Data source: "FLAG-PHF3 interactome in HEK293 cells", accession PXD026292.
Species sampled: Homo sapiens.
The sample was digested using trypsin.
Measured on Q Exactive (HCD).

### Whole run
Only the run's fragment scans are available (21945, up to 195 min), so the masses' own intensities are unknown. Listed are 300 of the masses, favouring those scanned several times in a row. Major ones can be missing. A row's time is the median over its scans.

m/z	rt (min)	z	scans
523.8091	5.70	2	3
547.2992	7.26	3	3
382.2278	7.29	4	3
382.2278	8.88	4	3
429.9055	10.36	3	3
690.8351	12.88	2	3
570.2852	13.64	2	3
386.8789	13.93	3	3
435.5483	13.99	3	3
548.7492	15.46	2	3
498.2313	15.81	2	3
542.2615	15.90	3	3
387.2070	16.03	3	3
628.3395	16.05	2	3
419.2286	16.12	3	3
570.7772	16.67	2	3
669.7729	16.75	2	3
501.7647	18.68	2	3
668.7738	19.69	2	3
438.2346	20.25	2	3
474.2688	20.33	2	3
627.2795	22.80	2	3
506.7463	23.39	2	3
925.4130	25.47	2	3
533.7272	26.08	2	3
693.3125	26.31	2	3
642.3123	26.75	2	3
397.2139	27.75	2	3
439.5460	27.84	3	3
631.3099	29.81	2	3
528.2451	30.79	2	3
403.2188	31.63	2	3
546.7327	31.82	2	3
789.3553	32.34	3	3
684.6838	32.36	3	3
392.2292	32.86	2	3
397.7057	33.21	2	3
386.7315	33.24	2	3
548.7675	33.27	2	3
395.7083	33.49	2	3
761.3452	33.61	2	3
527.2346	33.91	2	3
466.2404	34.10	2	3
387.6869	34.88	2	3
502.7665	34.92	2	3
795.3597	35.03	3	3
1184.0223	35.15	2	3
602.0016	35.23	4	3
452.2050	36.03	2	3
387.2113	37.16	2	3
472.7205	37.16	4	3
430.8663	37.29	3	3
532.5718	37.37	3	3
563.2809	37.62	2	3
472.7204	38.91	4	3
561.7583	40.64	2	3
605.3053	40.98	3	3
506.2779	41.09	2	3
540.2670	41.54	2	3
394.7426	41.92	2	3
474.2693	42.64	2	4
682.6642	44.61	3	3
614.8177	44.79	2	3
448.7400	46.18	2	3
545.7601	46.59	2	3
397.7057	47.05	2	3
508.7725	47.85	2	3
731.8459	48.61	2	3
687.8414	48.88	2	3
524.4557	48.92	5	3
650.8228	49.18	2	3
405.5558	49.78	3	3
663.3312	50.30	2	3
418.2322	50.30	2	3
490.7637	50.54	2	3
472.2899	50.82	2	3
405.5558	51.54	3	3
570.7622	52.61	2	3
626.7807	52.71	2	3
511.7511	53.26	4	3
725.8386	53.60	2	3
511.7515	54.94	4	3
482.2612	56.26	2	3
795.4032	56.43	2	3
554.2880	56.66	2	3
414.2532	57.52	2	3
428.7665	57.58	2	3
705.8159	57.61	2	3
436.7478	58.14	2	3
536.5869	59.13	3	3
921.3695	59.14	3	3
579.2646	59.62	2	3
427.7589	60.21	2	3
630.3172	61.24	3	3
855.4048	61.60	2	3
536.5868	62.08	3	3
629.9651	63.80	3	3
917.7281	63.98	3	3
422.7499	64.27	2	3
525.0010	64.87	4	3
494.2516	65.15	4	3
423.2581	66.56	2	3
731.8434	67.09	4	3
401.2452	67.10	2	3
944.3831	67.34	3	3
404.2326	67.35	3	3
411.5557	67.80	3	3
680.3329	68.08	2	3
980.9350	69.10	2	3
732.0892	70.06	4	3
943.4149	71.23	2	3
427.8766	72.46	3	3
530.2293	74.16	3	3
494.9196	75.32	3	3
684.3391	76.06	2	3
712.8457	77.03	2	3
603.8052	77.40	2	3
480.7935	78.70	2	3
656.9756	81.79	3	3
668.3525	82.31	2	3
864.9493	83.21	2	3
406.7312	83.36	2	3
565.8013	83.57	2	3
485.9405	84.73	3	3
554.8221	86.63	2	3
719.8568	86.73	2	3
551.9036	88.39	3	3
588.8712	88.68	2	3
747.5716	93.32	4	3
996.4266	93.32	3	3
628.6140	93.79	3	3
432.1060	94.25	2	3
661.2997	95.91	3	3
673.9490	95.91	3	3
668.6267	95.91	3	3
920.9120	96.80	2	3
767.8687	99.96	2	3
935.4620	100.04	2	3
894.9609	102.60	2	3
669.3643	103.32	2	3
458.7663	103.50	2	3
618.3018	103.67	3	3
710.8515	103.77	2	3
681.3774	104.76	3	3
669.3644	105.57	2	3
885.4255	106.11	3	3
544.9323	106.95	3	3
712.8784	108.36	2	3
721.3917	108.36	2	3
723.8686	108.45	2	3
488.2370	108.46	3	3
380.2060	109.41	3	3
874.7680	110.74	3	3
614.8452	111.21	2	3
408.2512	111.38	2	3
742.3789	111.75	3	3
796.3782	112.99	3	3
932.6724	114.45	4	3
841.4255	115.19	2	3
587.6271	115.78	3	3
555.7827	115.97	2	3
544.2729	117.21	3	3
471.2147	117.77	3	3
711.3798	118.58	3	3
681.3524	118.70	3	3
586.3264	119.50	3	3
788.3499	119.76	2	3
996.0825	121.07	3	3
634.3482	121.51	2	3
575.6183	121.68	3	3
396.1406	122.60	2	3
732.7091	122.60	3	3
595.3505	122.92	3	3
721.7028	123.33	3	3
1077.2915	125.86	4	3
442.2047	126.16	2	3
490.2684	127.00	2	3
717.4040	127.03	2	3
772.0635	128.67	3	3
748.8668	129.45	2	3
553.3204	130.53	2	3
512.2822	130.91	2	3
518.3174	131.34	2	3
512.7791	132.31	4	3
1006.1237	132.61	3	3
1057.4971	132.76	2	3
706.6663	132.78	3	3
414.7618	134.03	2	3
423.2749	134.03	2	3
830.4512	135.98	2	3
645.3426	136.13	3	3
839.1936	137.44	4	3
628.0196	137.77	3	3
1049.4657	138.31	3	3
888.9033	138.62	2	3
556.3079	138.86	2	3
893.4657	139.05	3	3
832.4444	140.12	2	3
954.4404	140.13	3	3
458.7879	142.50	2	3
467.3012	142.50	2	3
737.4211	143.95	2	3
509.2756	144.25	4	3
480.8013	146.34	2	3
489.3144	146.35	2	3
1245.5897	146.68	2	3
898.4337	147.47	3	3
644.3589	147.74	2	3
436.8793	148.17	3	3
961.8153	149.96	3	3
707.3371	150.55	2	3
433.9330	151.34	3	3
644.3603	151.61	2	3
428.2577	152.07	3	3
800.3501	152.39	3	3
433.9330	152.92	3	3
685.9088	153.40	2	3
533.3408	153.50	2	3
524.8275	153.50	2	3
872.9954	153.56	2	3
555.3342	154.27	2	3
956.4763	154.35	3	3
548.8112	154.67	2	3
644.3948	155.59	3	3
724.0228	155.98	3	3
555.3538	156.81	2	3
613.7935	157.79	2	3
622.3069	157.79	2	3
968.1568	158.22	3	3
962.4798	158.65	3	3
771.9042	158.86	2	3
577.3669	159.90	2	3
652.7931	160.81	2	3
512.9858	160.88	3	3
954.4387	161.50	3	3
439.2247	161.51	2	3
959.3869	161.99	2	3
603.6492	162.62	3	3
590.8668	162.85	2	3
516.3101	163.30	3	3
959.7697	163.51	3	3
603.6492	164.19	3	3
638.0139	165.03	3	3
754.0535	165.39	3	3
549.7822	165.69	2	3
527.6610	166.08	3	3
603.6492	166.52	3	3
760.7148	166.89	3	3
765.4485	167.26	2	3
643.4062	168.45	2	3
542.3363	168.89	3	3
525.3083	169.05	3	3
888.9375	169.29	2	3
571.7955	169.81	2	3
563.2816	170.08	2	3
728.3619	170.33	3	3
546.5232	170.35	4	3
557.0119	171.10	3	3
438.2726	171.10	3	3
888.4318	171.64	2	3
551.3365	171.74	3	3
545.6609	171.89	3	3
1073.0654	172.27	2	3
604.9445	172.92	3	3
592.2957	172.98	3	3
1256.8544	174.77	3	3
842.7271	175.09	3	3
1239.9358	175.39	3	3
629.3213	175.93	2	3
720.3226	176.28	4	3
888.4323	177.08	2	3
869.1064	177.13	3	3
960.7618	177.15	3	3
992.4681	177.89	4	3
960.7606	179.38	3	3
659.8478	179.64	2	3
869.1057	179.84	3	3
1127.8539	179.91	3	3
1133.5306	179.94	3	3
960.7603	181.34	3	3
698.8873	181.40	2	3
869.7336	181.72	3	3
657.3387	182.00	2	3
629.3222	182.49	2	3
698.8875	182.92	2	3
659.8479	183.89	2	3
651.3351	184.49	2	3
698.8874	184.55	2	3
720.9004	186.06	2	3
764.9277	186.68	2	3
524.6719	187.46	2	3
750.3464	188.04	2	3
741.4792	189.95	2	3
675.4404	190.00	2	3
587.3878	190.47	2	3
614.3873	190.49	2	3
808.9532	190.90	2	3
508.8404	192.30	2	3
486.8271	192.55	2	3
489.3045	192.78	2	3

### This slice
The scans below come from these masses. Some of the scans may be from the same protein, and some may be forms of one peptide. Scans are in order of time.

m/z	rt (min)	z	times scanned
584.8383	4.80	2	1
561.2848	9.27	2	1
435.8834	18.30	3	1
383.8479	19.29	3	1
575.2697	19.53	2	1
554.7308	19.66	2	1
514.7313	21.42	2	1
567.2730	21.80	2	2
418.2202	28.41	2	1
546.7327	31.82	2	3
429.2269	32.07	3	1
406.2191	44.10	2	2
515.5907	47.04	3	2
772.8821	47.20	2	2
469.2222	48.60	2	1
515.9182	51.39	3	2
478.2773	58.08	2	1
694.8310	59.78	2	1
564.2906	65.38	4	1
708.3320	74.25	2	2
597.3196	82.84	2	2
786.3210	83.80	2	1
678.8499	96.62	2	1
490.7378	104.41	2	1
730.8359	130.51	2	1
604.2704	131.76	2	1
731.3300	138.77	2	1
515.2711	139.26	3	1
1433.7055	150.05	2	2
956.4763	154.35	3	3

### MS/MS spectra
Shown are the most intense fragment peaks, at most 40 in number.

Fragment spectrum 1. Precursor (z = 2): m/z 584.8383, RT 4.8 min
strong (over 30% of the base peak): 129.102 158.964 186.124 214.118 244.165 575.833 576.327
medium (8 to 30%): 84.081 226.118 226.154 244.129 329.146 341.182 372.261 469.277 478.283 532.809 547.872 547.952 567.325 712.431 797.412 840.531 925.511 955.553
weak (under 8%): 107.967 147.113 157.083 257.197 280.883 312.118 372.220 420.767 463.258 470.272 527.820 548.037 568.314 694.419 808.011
Fragment assignments:
147.113 → y1 +K
244.165 → y2 +P
372.261 → y3 +K
712.431 → y6 +KPD
840.531 → y7 +K
420.767 → y7++
955.553 → y8 +D
478.283 → y8++
527.820 → y9++ +V
214.118 → b2 +NV
329.146 → b3 +D
797.412 → b7
925.511 → b8 +K
463.258 → b8++
129.102 → y1-H2O
226.154 → y2-H2O
469.277 → y4-H2O
694.419 → y6-H2O
312.118 → b3-NH3
567.325 → b5-H2O
568.314 → b5-NH3
186.124 → a2
575.833 → parent-H2O++
576.327 → parent-NH3++
244.129 → int. DK
257.197 → int. KK
341.182 → int. KPD
84.081 → immonium K-NH3
Candidate sequences:
1. NVDKKPDKPK (prob. 99%)

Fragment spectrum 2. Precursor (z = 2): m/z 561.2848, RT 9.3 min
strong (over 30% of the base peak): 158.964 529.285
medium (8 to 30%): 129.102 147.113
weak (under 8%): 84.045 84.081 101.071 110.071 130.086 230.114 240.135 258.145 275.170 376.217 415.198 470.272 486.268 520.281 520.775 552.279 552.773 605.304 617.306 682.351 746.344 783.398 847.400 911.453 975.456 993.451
Fragment assignments:
147.113 → y1 +K
275.170 → y2 +Q
376.217 → y3 +T
470.272 → b4
617.306 → b5 +M(+15.99)
746.344 → b6 +E
847.400 → b7 +T
975.456 → b8 +Q
129.102 → y1-H2O
130.086 → y1-NH3
258.145 → y2-NH3
682.351 → b6-CH4SO
783.398 → b7-CH4SO
415.198 → b7-H2O++
911.453 → b8-CH4SO
529.285 → parent-CH4SO++
552.279 → parent-H2O++
552.773 → parent-NH3++
84.045 → immonium E-H2O
84.081 → immonium K-NH3
101.071 → immonium Q
Candidate sequences:
1. RIAEM(+15.99)ETQK (prob. 99%)

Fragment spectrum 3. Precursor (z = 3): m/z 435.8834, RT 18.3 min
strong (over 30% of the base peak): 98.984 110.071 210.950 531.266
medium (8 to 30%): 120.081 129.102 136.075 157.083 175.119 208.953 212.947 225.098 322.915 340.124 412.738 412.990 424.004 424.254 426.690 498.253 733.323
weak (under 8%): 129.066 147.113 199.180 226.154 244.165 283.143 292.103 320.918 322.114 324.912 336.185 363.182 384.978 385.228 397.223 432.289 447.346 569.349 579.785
Fragment assignments:
175.119 → y1 +R
569.349 → y4 +H(+15.99)LK
397.223 → y6++ +SH
498.253 → y8++ +SD
579.785 → y9++ +Y
283.143 → a2
322.114 → int. DSH-H2O
340.124 → int. DSH
110.071 → immonium H
120.081 → immonium F
136.075 → immonium Y
Candidate sequences:
1. FYSDSHH(+15.99)LKR (prob. 50%)

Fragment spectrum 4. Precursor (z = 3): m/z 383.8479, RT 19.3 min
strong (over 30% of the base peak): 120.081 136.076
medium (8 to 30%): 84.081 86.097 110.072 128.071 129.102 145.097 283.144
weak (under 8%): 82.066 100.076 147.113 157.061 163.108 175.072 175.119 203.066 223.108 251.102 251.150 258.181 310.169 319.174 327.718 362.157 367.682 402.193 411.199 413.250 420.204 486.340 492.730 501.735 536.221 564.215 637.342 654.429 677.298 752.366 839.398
Fragment assignments:
147.113 → y1 +K
413.250 → y3 +H(+15.99)L
637.342 → y5 +SH
319.174 → y5++
752.366 → y6 +D
839.398 → y7 +S
420.204 → y7++
501.735 → y8++ +Y
129.102 → y1-H2O
310.169 → y5-H2O++
367.682 → y6-H2O++
411.199 → y7-H2O++
492.730 → y8-H2O++
283.144 → a2
175.072 → int. SD-CO
203.066 → int. SD
223.108 → int. YS-CO
251.102 → int. YS
84.081 → immonium K-NH3
86.097 → immonium L/I
110.072 → immonium H
120.081 → immonium F
136.076 → immonium Y
Candidate sequences:
1. FYSDSHH(+15.99)LK (prob. 60%)

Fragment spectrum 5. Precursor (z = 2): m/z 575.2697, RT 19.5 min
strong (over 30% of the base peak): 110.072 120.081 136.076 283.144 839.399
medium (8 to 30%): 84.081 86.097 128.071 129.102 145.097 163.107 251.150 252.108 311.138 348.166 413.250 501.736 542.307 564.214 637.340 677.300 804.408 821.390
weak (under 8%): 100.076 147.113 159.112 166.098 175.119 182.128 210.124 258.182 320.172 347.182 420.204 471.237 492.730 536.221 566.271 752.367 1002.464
Fragment assignments:
147.113 → y1 +K
413.250 → y3 +H(+15.99)L
637.340 → y5 +SH
752.367 → y6 +D
839.399 → y7 +S
420.204 → y7++
1002.464 → y8 +Y
501.736 → y8++
311.138 → b2 +FY
129.102 → y1-H2O
821.390 → y7-H2O
492.730 → y8-H2O++
283.144 → a2
84.081 → immonium K-NH3
86.097 → immonium L/I
110.072 → immonium H
120.081 → immonium F
136.076 → immonium Y
Candidate sequences:
1. FYSDSHH(+15.99)LK (prob. 70%)

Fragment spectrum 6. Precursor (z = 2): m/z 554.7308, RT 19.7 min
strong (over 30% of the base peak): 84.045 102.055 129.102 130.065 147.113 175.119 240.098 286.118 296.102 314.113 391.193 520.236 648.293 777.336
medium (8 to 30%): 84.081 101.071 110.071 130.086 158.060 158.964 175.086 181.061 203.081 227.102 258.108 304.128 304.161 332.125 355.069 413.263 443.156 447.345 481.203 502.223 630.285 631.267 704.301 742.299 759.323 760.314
Fragment assignments:
175.119 → y1 +R
304.161 → y2 +E
391.193 → y3 +S
520.236 → y4 +E
648.293 → y5 +Q
777.336 → y6 +E
332.125 → b2 +EW(+15.99)
502.223 → y4-H2O
630.285 → y5-H2O
631.267 → y5-NH3
759.323 → y6-H2O
760.314 → y6-NH3
481.203 → y7-H2O++
314.113 → b2-H2O
443.156 → b3-H2O
102.055 → a1
304.128 → a2
240.098 → int. EQ-H2O
258.108 → int. EQ
84.045 → immonium E-H2O
101.071 → immonium Q
Candidate sequences:
1. EW(+15.99)EQESER (prob. 75%)

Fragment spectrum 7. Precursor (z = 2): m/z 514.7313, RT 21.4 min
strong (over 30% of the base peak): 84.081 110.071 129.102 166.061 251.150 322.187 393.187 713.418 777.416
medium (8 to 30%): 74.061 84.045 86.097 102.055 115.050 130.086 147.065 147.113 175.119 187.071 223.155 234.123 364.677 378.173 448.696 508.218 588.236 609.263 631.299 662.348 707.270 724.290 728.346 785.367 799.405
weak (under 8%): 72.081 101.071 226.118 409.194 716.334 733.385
Fragment assignments:
175.119 → y1 +R
322.187 → y2 +F
631.299 → y5 +GHD
728.346 → y6 +P
364.677 → y6++
785.367 → y7 +G
393.187 → y7++
115.050 → b2 +GG
707.270 → b8
84.045 → immonium E-H2O
102.055 → immonium E
110.071 → immonium H
Candidate sequences:
1. GGEGPGHDFR (prob. 99%)

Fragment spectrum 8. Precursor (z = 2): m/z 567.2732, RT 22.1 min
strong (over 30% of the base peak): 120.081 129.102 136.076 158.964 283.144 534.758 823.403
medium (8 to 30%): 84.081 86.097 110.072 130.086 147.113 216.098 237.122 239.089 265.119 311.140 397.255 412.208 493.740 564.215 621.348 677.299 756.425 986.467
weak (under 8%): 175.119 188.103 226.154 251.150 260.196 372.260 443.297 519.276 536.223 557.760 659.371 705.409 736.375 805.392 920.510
Fragment assignments:
147.113 → y1 +K
260.196 → y2 +L
397.255 → y3 +H
621.348 → y5 +SH
736.375 → y6 +D
823.403 → y7 +S
412.208 → y7++
986.467 → y8 +Y
493.740 → y8++
311.140 → b2 +FY
129.102 → y1-H2O
130.086 → y1-NH3
805.392 → y7-H2O
283.144 → a2
251.150 → int. HL
84.081 → immonium K-NH3
86.097 → immonium L/I
110.072 → immonium H
120.081 → immonium F
136.076 → immonium Y
Candidate sequences:
1. FYSDSHHLK (prob. 99%)

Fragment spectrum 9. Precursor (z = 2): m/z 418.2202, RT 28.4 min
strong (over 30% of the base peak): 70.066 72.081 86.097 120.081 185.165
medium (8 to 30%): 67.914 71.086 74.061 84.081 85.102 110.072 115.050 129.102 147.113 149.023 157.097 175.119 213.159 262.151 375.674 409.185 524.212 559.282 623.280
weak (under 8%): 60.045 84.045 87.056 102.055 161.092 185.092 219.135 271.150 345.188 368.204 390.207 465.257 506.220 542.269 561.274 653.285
Fragment assignments:
175.119 → y1 +R
262.151 → y2 +S
409.185 → y3 +M(+15.99)
524.212 → y4 +D
623.280 → y5 +V
213.159 → b2 +VL
345.188 → y3-CH4SO
559.282 → y5-CH4SO
185.165 → a2
60.045 → immonium S
72.081 → immonium V
86.097 → immonium L/I
Candidate sequences:
1. VLVDM(+15.99)SR (prob. 99%)

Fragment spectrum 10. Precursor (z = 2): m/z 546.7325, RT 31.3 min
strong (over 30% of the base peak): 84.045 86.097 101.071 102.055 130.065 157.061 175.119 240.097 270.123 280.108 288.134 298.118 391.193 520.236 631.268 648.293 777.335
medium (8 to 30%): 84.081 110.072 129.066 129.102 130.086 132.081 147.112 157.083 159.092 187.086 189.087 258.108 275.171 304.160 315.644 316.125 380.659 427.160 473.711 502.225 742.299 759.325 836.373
Fragment assignments:
175.119 → y1 +R
304.160 → y2 +E
391.193 → y3 +S
520.236 → y4 +E
648.293 → y5 +Q
777.335 → y6 +E
316.125 → b2 +EW
502.225 → y4-H2O
631.268 → y5-NH3
315.644 → y5-H2O++
759.325 → y6-H2O
380.659 → y6-NH3++
298.118 → b2-H2O
427.160 → b3-H2O
102.055 → a1
288.134 → a2
240.097 → int. EQ-H2O
258.108 → int. EQ
84.045 → immonium E-H2O
101.071 → immonium Q
159.092 → immonium W
Candidate sequences:
1. EWEQESER (prob. 99%)

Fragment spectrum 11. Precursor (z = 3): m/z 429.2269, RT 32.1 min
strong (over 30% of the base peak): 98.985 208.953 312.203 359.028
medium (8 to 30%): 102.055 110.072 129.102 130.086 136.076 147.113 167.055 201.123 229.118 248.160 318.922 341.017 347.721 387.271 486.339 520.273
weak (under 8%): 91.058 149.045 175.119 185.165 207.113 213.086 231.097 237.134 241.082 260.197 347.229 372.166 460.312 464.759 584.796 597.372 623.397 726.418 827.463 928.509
Fragment assignments:
147.113 → y1 +K
248.160 → y2 +T
347.229 → y3 +V
460.312 → y4 +L
597.372 → y5 +H
726.418 → y6 +E
827.463 → y7 +T
928.509 → y8 +T
464.759 → y8++
229.118 → b2 +VE
129.102 → y1-H2O
130.086 → y1-NH3
520.273 → y9-H2O++
584.796 → y10-H2O++
201.123 → a2
102.055 → immonium E
110.072 → immonium H
Candidate sequences:
1. VEETTEHLVTK (prob. 99%)

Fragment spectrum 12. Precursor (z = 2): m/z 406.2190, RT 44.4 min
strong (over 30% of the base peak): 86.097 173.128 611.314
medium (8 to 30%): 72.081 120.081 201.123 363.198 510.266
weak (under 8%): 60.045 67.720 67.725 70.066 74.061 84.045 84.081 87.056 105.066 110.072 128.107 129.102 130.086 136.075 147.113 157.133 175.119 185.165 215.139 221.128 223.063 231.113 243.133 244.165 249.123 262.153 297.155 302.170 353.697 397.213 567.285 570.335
Fragment assignments:
175.119 → y1 +R
262.153 → y2 +S
363.198 → y3 +T
510.266 → y4 +F
611.314 → y5 +T
201.123 → b2 +SI
302.170 → b3 +T
297.155 → y5-H2O++
353.697 → y6-H2O++
60.045 → a1
173.128 → a2
397.213 → parent-H2O++
215.139 → int. IT
221.128 → int. TF-CO
231.113 → int. TF-H2O
249.123 → int. TF
74.061 → immonium T
86.097 → immonium L/I
120.081 → immonium F
Candidate sequences:
1. SITFTSR (prob. 95%)

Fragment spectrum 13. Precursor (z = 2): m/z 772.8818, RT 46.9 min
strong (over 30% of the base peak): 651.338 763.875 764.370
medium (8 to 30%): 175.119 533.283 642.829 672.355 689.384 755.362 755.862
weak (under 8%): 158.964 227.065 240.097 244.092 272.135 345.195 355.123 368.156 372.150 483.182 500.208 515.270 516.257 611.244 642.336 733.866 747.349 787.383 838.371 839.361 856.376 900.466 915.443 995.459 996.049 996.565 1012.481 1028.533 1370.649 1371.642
Fragment assignments:
175.119 → y1 +R
533.283 → y4 +PFN
689.384 → y5 +R
651.338 → y10++
244.092 → b2 +QD
372.150 → b3 +Q
500.208 → b4 +Q
856.376 → b7 +QLD
1012.481 → b8 +R
1370.649 → b11 +PFN
272.135 → y2-NH3
515.270 → y4-H2O
516.257 → y4-NH3
672.355 → y5-NH3
787.383 → y6-NH3
900.466 → y7-NH3
1028.533 → y8-NH3
642.336 → y10-H2O++
642.829 → y10-NH3++
227.065 → b2-NH3
355.123 → b3-NH3
483.182 → b4-NH3
611.244 → b5-NH3
838.371 → b7-H2O
995.459 → b8-NH3
763.875 → parent-H2O++
764.370 → parent-NH3++
1371.642 → b11 M+1
Candidate sequences:
1. QDQQQLDRPFNR (prob. 99%)

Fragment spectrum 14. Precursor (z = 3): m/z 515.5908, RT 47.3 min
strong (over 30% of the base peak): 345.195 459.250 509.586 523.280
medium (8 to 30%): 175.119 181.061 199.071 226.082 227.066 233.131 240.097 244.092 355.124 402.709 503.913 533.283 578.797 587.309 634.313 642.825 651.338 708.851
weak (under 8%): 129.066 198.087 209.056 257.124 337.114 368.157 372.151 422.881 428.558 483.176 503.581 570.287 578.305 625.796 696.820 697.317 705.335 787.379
The same neutral mass as scan 13, at another charge and at about the same time. Shared peaks include that scan's b2, b3, y1, y4 and y10++.
Fragment assignments:
175.119 → y1 +R
533.283 → y4 +PFN
345.195 → y5++ +R
402.709 → y6++ +D
459.250 → y7++ +L
523.280 → y8++ +Q
587.309 → y9++ +Q
651.338 → y10++ +Q
708.851 → y11++ +D
244.092 → b2 +QD
372.151 → b3 +Q
787.379 → y6-NH3
578.305 → y9-H2O++
578.797 → y9-NH3++
642.825 → y10-NH3++
226.082 → b2-H2O
227.066 → b2-NH3
355.124 → b3-NH3
509.586 → parent-H2O+++
257.124 → int. QQ
Candidate sequences:
1. QDQQQLDRPFNR (prob. 99%)

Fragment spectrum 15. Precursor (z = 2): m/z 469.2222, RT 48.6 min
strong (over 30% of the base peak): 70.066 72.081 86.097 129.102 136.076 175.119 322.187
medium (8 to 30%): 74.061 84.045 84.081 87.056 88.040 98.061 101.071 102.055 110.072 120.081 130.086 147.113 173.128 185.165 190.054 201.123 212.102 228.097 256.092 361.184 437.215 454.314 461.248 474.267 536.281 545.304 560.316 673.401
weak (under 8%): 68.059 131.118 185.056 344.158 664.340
Fragment assignments:
175.119 → y1 +R
322.187 → y2 +F
437.215 → y3 +D
536.281 → y4 +V
664.340 → y5 +Q
256.092 → b3-H2O
88.040 → a1
72.081 → immonium V
74.061 → immonium T
84.045 → immonium Q-NH3
101.071 → immonium Q
120.081 → immonium F
Candidate sequences:
1. DGTQVDFR (prob. 99%)

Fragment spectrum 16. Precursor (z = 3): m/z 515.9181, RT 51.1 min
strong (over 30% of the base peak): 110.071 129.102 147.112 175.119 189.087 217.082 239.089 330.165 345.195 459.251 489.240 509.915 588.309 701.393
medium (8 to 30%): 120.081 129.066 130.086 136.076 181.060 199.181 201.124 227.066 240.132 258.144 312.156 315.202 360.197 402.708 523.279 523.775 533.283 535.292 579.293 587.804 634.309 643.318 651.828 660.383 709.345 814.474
Against scan 14, this peptide measures about 0.98 Da heavier. Shared peaks include scan 14's y1, y4, y5++, y6++, y7++ and y8++. Shifted by that mass, divided by the ion's charge: scan 14's y9++ to 587.804, y10++ to 651.828, y11++ to 709.345.
Fragment assignments:
175.119 → y1 +R
533.283 → y4 +PFN
345.195 → y5++ +R
402.708 → y6++ +D
459.251 → y7++ +L
523.279 → y8++ +Q
587.804 → y9++ +Q(+0.98)
651.828 → y10++ +Q
709.345 → y11++ +D
579.293 → y9-NH3++
643.318 → y10-NH3++
227.066 → b2-NH3
509.915 → parent-H2O+++
120.081 → immonium F
Candidate sequences:
1. QDQQ(+0.98)QLDRPFNR (prob. 60%)
2. QDQQQ(+0.98)LDRPFNR (prob. 35%)
Same sequence; the site is what is uncertain.

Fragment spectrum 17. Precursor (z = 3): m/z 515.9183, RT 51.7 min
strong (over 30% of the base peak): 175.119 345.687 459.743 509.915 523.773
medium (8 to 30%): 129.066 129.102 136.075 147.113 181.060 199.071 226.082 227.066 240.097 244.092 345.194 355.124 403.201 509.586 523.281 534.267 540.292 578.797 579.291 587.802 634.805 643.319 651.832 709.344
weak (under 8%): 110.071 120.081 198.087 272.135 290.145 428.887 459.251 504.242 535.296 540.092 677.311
Relative to scan 14, this peptide measures about 0.98 Da heavier. The peaks in common include scan 14's b2 and y1. Moved by the same mass, divided by the ion's charge: scan 14's y4 to 534.267, y5++ to 345.687, y6++ to 403.201, y7++ to 459.743, y8++ to 523.773.
Fragment assignments:
175.119 → y1 +R
290.145 → y2 +N(+0.98)
534.267 → y4 +PF
345.687 → y5++ +R
403.201 → y6++ +D
459.743 → y7++ +L
523.773 → y8++ +Q
587.802 → y9++ +Q
651.832 → y10++ +Q
709.344 → y11++ +D
244.092 → b2 +QD
272.135 → y2-H2O
578.797 → y9-H2O++
579.291 → y9-NH3++
643.319 → y10-NH3++
226.082 → b2-H2O
227.066 → b2-NH3
355.124 → b3-NH3
677.311 → b11-H2O++
509.915 → parent-H2O+++
120.081 → immonium F
Candidate sequences:
1. QDQQQLDRPFN(+0.98)R (prob. 98%)

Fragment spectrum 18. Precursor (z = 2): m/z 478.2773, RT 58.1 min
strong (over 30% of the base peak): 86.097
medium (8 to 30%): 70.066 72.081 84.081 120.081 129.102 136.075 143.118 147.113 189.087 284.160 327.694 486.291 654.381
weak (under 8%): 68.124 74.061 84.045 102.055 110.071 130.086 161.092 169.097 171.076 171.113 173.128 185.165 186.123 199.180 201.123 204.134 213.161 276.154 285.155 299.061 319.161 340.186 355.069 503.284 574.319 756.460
Fragment assignments:
147.113 → y1 +K
276.154 → y2 +E
486.291 → y4 +PL
654.381 → y6 +PA
327.694 → y6++
189.087 → b2 +TS
129.102 → y1-H2O
130.086 → y1-NH3
171.076 → b2-H2O
284.160 → b3-H2O
74.061 → a1
161.092 → a2
169.097 → int. PA
173.128 → int. SI-CO
201.123 → int. SI
340.186 → int. PLE
70.066 → immonium P
84.045 → immonium E-H2O
84.081 → immonium K-NH3
86.097 → immonium L/I
102.055 → immonium E
Candidate sequences:
1. TSIPAPLEK (prob. 99%)

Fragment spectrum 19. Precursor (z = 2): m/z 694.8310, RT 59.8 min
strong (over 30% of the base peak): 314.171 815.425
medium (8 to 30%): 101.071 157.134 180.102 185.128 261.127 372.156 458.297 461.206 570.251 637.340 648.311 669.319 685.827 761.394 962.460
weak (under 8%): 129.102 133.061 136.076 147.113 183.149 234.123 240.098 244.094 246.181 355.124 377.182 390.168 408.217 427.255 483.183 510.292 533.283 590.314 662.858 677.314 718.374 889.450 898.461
Relative to scan 13, this peptide measures about 156.10 Da lighter. Shared peaks include that scan's b2. Shifted by that mass: that scan's y4 to 377.182 (y3 here), y5 to 533.283 (y4 here).
Fragment assignments:
133.061 → y1 +N
377.182 → y3 +PF
533.283 → y4 +R
648.311 → y5 +D
761.394 → y6 +L
889.450 → y7 +Q
244.094 → b2 +QD
355.124 → b3-NH3
483.183 → b4-NH3
101.071 → a1
685.827 → parent-H2O++
Candidate sequences:
1. QDQQQLDRPFN (prob. 99%)

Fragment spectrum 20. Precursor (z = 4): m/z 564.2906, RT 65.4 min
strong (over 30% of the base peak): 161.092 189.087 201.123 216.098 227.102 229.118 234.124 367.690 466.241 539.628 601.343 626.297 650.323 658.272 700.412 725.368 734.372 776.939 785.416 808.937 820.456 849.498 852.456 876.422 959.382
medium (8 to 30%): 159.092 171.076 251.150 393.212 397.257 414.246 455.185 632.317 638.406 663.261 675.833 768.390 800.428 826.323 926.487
Fragment assignments:
397.257 → y3 +HLK
638.406 → y5 +LQ
849.498 → y7 +PN
808.937 → y13++
539.628 → y13+++
852.456 → y14++ +S
189.087 → b2 +TS
776.939 → y13-CH4SO++
800.428 → y13-NH3++
820.456 → y14-CH4SO++
171.076 → b2-H2O
161.092 → a2
Candidate sequences:
1. TSTNFSPM(+15.99)R(+14.02)PQQPNLQHLK (prob. 35%)

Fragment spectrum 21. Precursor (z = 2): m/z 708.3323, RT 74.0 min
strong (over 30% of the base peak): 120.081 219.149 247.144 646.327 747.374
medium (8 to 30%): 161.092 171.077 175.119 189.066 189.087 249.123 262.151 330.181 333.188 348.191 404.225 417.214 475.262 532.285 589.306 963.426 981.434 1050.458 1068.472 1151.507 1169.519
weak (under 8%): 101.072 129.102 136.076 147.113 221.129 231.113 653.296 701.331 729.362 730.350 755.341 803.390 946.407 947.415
Fragment assignments: none made
Candidate sequences: no peptide assigned

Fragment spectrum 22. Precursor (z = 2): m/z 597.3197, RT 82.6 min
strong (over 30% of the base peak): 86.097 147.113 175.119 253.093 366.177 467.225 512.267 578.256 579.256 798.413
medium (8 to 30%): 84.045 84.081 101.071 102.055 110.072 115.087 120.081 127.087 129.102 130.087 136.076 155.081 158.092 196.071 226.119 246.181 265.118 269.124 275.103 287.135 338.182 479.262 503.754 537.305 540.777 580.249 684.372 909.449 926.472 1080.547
Fragment assignments:
147.113 → y1 +K
246.181 → y2 +V
537.305 → y4 +YQ
684.372 → y5 +F
798.413 → y6 +N
926.472 → y7 +Q
512.267 → y8++ +P
1080.547 → y9 +G
540.777 → y9++
129.102 → y1-H2O
130.087 → y1-NH3
909.449 → y7-NH3
503.754 → y8-NH3++
84.045 → immonium Q-NH3
84.081 → immonium K-NH3
86.097 → immonium L/I
101.071 → immonium Q
120.081 → immonium F
136.076 → immonium Y
Candidate sequences:
1. IGPQNFYQVK (prob. 99%)

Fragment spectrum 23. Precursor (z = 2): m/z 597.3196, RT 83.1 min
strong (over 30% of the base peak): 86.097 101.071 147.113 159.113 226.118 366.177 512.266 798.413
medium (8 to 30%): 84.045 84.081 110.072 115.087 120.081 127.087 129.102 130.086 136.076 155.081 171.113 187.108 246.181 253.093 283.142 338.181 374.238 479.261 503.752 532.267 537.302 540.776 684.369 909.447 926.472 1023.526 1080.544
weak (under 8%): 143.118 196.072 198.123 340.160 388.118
The same precursor as scan 22. The peaks in common include scan 22's y2, y4, y5, y6, y7, y8++, y9 and y9++.
Fragment assignments:
147.113 → y1 +K
246.181 → y2 +V
374.238 → y3 +Q
537.302 → y4 +Y
684.369 → y5 +F
798.413 → y6 +N
926.472 → y7 +Q
1023.526 → y8 +P
512.266 → y8++
1080.544 → y9 +G
540.776 → y9++
171.113 → b2 +IG
129.102 → y1-H2O
130.086 → y1-NH3
909.447 → y7-NH3
503.752 → y8-NH3++
532.267 → y9-NH3++
143.118 → a2
127.087 → int. GP-CO
155.081 → int. GP
198.123 → int. PQ-CO
226.118 → int. PQ
283.142 → int. GPQ
340.160 → int. PQN
84.045 → immonium Q-NH3
84.081 → immonium K-NH3
86.097 → immonium L/I
101.071 → immonium Q
120.081 → immonium F
136.076 → immonium Y
Candidate sequences:
1. IGPQNFYQVK (prob. 99%)

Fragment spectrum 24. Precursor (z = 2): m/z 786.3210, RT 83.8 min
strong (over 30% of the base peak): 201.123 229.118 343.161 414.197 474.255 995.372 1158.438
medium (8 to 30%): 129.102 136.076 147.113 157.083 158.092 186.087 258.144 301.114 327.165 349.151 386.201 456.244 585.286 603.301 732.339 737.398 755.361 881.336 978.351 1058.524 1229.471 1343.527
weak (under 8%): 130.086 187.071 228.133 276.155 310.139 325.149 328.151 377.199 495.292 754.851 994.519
Fragment assignments:
147.113 → y1 +K
276.155 → y2 +E
377.199 → y3 +T
474.255 → y4 +P
603.301 → y5 +E
732.339 → y6 +E
881.336 → y7 +C(+45.99)
995.372 → y8 +N
1158.438 → y9 +Y
1229.471 → y10 +A
1343.527 → y11 +N
229.118 → b2 +DI
343.161 → b3 +N
414.197 → b4 +A
129.102 → y1-H2O
130.086 → y1-NH3
258.144 → y2-H2O
456.244 → y4-H2O
585.286 → y5-H2O
978.351 → y8-NH3
325.149 → b3-H2O
201.123 → a2
386.201 → a4
158.092 → int. NA-CO
186.087 → int. NA
228.133 → int. IN
310.139 → int. EPT-H2O
328.151 → int. EPT
349.151 → int. NAY
136.076 → immonium Y
Candidate sequences:
1. DINAYNC(+45.99)EEPTEK (prob. 99%)

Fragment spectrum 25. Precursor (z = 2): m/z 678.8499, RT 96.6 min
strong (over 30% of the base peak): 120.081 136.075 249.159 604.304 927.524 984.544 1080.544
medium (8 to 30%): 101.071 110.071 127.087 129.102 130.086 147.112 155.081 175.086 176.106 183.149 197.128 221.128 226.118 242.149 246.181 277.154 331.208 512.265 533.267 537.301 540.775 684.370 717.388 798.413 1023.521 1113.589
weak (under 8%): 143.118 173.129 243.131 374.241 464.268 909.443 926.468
Against scan 22, this peptide measures about 163.06 Da heavier. The peaks in common include that scan's y2, y4, y5, y6, y7, y8++, y9 and y9++.
Fragment assignments:
147.112 → y1 +K
246.181 → y2 +V
374.241 → y3 +Q
537.301 → y4 +Y
684.370 → y5 +F
798.413 → y6 +N
926.468 → y7 +Q
1023.521 → y8 +P
512.265 → y8++
1080.544 → y9 +G
540.775 → y9++
277.154 → b2 +YI
129.102 → y1-H2O
130.086 → y1-NH3
909.443 → y7-NH3
249.159 → a2
127.087 → int. GP-CO
155.081 → int. GP
226.118 → int. PQ
101.071 → immonium Q
120.081 → immonium F
136.075 → immonium Y
Candidate sequences:
1. YIGPQNFYQVK (prob. 99%)
Apparently also in the isolation window: AGIEGPLLASDVGR [z=2] - b3 242.149, y3 331.208, y5 533.267, y6 604.304, y7 717.388, y9 927.524, y10 984.544, y11 1113.589

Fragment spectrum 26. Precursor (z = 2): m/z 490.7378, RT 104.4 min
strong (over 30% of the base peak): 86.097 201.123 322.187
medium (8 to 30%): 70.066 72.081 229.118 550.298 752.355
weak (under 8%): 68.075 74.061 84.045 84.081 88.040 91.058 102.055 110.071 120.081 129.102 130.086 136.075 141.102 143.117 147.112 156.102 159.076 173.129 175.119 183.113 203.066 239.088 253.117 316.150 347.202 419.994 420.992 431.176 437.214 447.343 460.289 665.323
Fragment assignments:
175.119 → y1 +R
322.187 → y2 +F
437.214 → y3 +D
550.298 → y4 +L
665.323 → y5 +D
752.355 → y6 +S
229.118 → b2 +DL
316.150 → b3 +S
431.176 → b4 +D
88.040 → a1
201.123 → a2
203.066 → int. SD
86.097 → immonium L/I
120.081 → immonium F
Candidate sequences:
1. DLSDLDFR (prob. 99%)

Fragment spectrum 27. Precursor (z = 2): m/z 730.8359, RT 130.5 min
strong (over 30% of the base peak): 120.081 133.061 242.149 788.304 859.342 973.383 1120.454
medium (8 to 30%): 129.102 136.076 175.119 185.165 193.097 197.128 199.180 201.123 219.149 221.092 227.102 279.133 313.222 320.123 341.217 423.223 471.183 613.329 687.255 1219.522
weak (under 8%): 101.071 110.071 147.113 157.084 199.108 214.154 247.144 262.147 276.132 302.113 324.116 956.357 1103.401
Fragment assignments:
175.119 → y1 +R
324.116 → y2 +C(+45.99)
471.183 → y3 +F
687.255 → y5 +SE
788.304 → y6 +T
859.342 → y7 +A
973.383 → y8 +N
1120.454 → y9 +F
1219.522 → y10 +V
242.149 → b3 +GAI
341.217 → b4 +V
956.357 → y8-NH3
101.071 → a2
214.154 → a3
313.222 → a4
219.149 → int. VF-CO
247.144 → int. VF
120.081 → immonium F
Candidate sequences:
1. GAIVFNATSEFC(+45.99)R (prob. 99%)

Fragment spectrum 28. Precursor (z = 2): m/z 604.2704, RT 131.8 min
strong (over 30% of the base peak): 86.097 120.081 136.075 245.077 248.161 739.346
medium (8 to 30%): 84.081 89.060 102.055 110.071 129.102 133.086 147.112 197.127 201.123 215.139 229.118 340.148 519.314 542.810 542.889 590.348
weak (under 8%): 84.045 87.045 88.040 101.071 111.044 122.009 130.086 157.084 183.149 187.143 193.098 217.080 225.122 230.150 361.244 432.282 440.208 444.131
Fragment assignments:
147.112 → y1 +K
248.161 → y2 +T
361.244 → y3 +I
432.282 → y4 +A
519.314 → y5 +S
590.348 → y6 +A
739.346 → y7 +C(+45.99)
225.122 → b2 +(-17.03)-QL
340.148 → b3 +D
129.102 → y1-H2O
130.086 → y1-NH3
230.150 → y2-H2O
84.045 → a1
197.127 → a2
187.143 → int. IT-CO
201.123 → int. LD-CO
215.139 → int. IT
217.080 → int. DE-CO
229.118 → int. LD
245.077 → int. DE
84.081 → immonium K-NH3
86.097 → immonium L/I
88.040 → immonium D
101.071 → immonium Q
102.055 → immonium E
Candidate sequences:
1. (-17.03)-QLDEC(+45.99)ASAITK (prob. 99%)

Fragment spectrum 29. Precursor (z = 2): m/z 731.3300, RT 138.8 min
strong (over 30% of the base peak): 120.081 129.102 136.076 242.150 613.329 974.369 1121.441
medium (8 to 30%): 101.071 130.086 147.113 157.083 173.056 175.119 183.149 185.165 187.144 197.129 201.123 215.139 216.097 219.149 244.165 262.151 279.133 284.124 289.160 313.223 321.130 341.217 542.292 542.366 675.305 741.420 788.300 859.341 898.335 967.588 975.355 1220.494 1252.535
Compared with scan 27, the neutral mass is about 0.99 Da heavier. Shared peaks include scan 27's b3, b4, y1, y6 and y7. Moved by the same mass: scan 27's y8 to 974.369, y9 to 1121.441, y10 to 1220.494.
Fragment assignments:
175.119 → y1 +R
788.300 → y6
859.341 → y7 +A
974.369 → y8 +N(+0.98)
1121.441 → y9 +F
1220.494 → y10 +V
242.150 → b3 +GAI
341.217 → b4 +V
101.071 → a2
313.223 → a4
120.081 → immonium F
Candidate sequences:
1. GAIVFN(+0.98)ATSEFC(+45.99)R (prob. 99%)

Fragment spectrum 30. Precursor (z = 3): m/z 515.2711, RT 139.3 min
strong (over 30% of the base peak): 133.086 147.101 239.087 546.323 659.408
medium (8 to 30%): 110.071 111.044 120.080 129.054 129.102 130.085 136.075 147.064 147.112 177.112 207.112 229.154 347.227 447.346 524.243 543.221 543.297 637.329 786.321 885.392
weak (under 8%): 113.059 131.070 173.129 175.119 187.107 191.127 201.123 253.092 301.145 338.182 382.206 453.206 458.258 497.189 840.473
Fragment assignments:
147.112 → y1 +K
347.227 → y3 +TV
546.323 → y5 +AQ
659.408 → y6 +L
201.123 → b2 +SL
338.182 → b3 +H
453.206 → b4 +D
524.243 → b5 +A
637.329 → b6 +L
786.321 → b7 +C(+45.99)
885.392 → b8 +V
129.102 → y1-H2O
130.085 → y1-NH3
229.154 → y2-NH3
458.258 → y4-NH3
173.129 → a2
253.092 → int. HD
110.071 → immonium H
Candidate sequences:
1. SLHDALC(+45.99)VLAQTVK (prob. 99%)

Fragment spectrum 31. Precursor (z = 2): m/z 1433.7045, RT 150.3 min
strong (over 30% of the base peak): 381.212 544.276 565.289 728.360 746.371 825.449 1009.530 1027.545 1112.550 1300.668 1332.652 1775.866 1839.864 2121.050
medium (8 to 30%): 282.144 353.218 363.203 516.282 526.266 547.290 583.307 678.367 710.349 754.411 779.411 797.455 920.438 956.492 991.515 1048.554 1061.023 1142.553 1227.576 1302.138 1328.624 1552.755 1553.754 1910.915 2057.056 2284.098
Fragment assignments:
565.289 → y5
678.367 → y6 +L
779.411 → y7 +T
1112.550 → y10 +SM(+15.99)V
1227.576 → y11 +N(+0.98)
1328.624 → y12 +T
1839.864 → y18
920.438 → y18++
1910.915 → y19 +A
2121.050 → y21 +PL
1061.023 → y21++
2284.098 → y22 +Y
1142.553 → y22++
1332.652 → y26++
583.307 → b6
746.371 → b7 +Y
1027.545 → b10 +PLA
1048.554 → y10-CH4SO
1775.866 → y18-CH4SO
282.144 → b3-H2O
728.360 → b7-H2O
1009.530 → b10-H2O
381.212 → int. PPSV
544.276 → int. PPSVY
Candidate sequences:
1. TTPPSVYPLAPGSAAQTN(+0.98)SM(+15.99)VTLGC(+45.99)LVK (prob. 90%)

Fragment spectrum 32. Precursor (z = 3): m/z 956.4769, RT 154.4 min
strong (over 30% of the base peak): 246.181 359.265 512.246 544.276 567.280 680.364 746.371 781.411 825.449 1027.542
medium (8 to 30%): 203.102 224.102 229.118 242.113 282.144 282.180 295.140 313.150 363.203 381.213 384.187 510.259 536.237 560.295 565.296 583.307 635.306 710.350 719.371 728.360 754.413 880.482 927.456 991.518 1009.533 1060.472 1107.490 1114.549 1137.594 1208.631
Fragment assignments:
246.181 → y2 +VK
359.265 → y3 +L
510.259 → y4 +C(+47.98)
567.280 → y5 +G
680.364 → y6 +L
781.411 → y7 +T
880.482 → y8 +V
1114.549 → y10 +SM(+15.99)
203.102 → b2 +TT
583.307 → b6
746.371 → b7 +Y
1027.542 → b10 +PLA
282.144 → b3-H2O
565.296 → b6-H2O
728.360 → b7-H2O
1009.533 → b10-H2O
224.102 → int. PGS-H2O
242.113 → int. PGS
282.180 → int. PLA
313.150 → int. APGS
381.213 → int. PPSV
384.187 → int. PGSAA
512.246 → int. PGSAAQ
544.276 → int. PPSVY
Candidate sequences:
1. TTPPSVYPLAPGSAAQTNSM(+15.99)VTLGC(+47.98)LVK (prob. 40%)

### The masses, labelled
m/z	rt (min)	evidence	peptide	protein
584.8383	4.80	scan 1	NVDKKPDKPK	PHF3
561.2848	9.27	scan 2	RIAEM(+15.99)ETQK	SMC4
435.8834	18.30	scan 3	FYSDSHH(+15.99)LKR (uncertain)	PHF3, if the peptide is right
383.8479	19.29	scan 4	FYSDSHH(+15.99)LK (uncertain)	PHF3, if the peptide is right
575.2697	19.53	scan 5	FYSDSHH(+15.99)LK (uncertain)	PHF3, if the peptide is right
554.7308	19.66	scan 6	EW(+15.99)EQESER (uncertain)	PHF3, if the peptide is right
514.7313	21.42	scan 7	GGEGPGHDFR	RBM6
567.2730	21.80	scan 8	FYSDSHHLK	PHF3
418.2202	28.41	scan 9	VLVDM(+15.99)SR	CCT2
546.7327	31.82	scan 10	EWEQESER	PHF3
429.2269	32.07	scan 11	VEETTEHLVTK	KIF11
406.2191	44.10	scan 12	SITFTSR	PHF3 (or a close relative)
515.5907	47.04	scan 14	QDQQQLDRPFNR	PHF3
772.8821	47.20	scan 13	QDQQQLDRPFNR	PHF3
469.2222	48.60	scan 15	DGTQVDFR	RBM6
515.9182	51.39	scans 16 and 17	QDQQQLDRPFN(+0.98)R	PHF3
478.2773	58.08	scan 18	TSIPAPLEK	RBM6
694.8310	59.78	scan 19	QDQQQLDRPFN	PHF3
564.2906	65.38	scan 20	TSTNFSPM(+15.99)R(+14.02)PQQPNLQHLK (only a guess)	PHF3, if the peptide is right
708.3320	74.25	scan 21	unlabelled	-
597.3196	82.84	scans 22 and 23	IGPQNFYQVK	PHF3
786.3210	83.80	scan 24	DINAYNC(+45.99)EEPTEK	PRDX6
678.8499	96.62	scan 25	YIGPQNFYQVK	PHF3
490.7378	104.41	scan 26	DLSDLDFR	RBM6
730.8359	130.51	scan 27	GAIVFNATSEFC(+45.99)R	SART1
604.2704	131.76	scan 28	(-17.03)-QLDEC(+45.99)ASAITK	SMC4
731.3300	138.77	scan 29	GAIVFN(+0.98)ATSEFC(+45.99)R	SART1
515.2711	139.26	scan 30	SLHDALC(+45.99)VLAQTVK	CCT2
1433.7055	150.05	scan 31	TTPPSVYPLAPGSAAQTN(+0.98)SM(+15.99)VTLGC(+45.99)LVK	-
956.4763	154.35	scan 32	TTPPSVYPLAPGSAAQTNSM(+15.99)VTLGC(+47.98)LVK (only a guess)	-

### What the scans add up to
- Scans 1, 8, 10, 12, 13, 14, 16, 17, 19, 22, 23 and 25: 8 peptides of PHD finger protein 3 (PHF3, Q92576). These scans cover residues 1779-1785, 1878-1888, 1904-1915, 1923-1931, 1938-1945 and 1991-2000 of its 2039 residues. 1 of the peptides could also come from a close relative. Scans 3, 4, 5, 6 and 20 may belong here too.
- Scans 2 and 28: 2 peptides of Structural maintenance of chromosomes protein 4 (SMC4, Q9NTJ3). These scans cover residues 333-341 and 912-922 of its 1288 residues.
- Scans 7, 15, 18 and 26: 4 peptides of RNA-binding protein 6 (RBM6, P78332). These scans cover residues 87-96, 199-206, 229-236 and 581-589 of its 1123 residues.
- Scans 9 and 30: 2 peptides of T-complex protein 1 subunit beta (CCT2, P78371). These scans cover residues 83-89 and 389-402 of its 535 residues.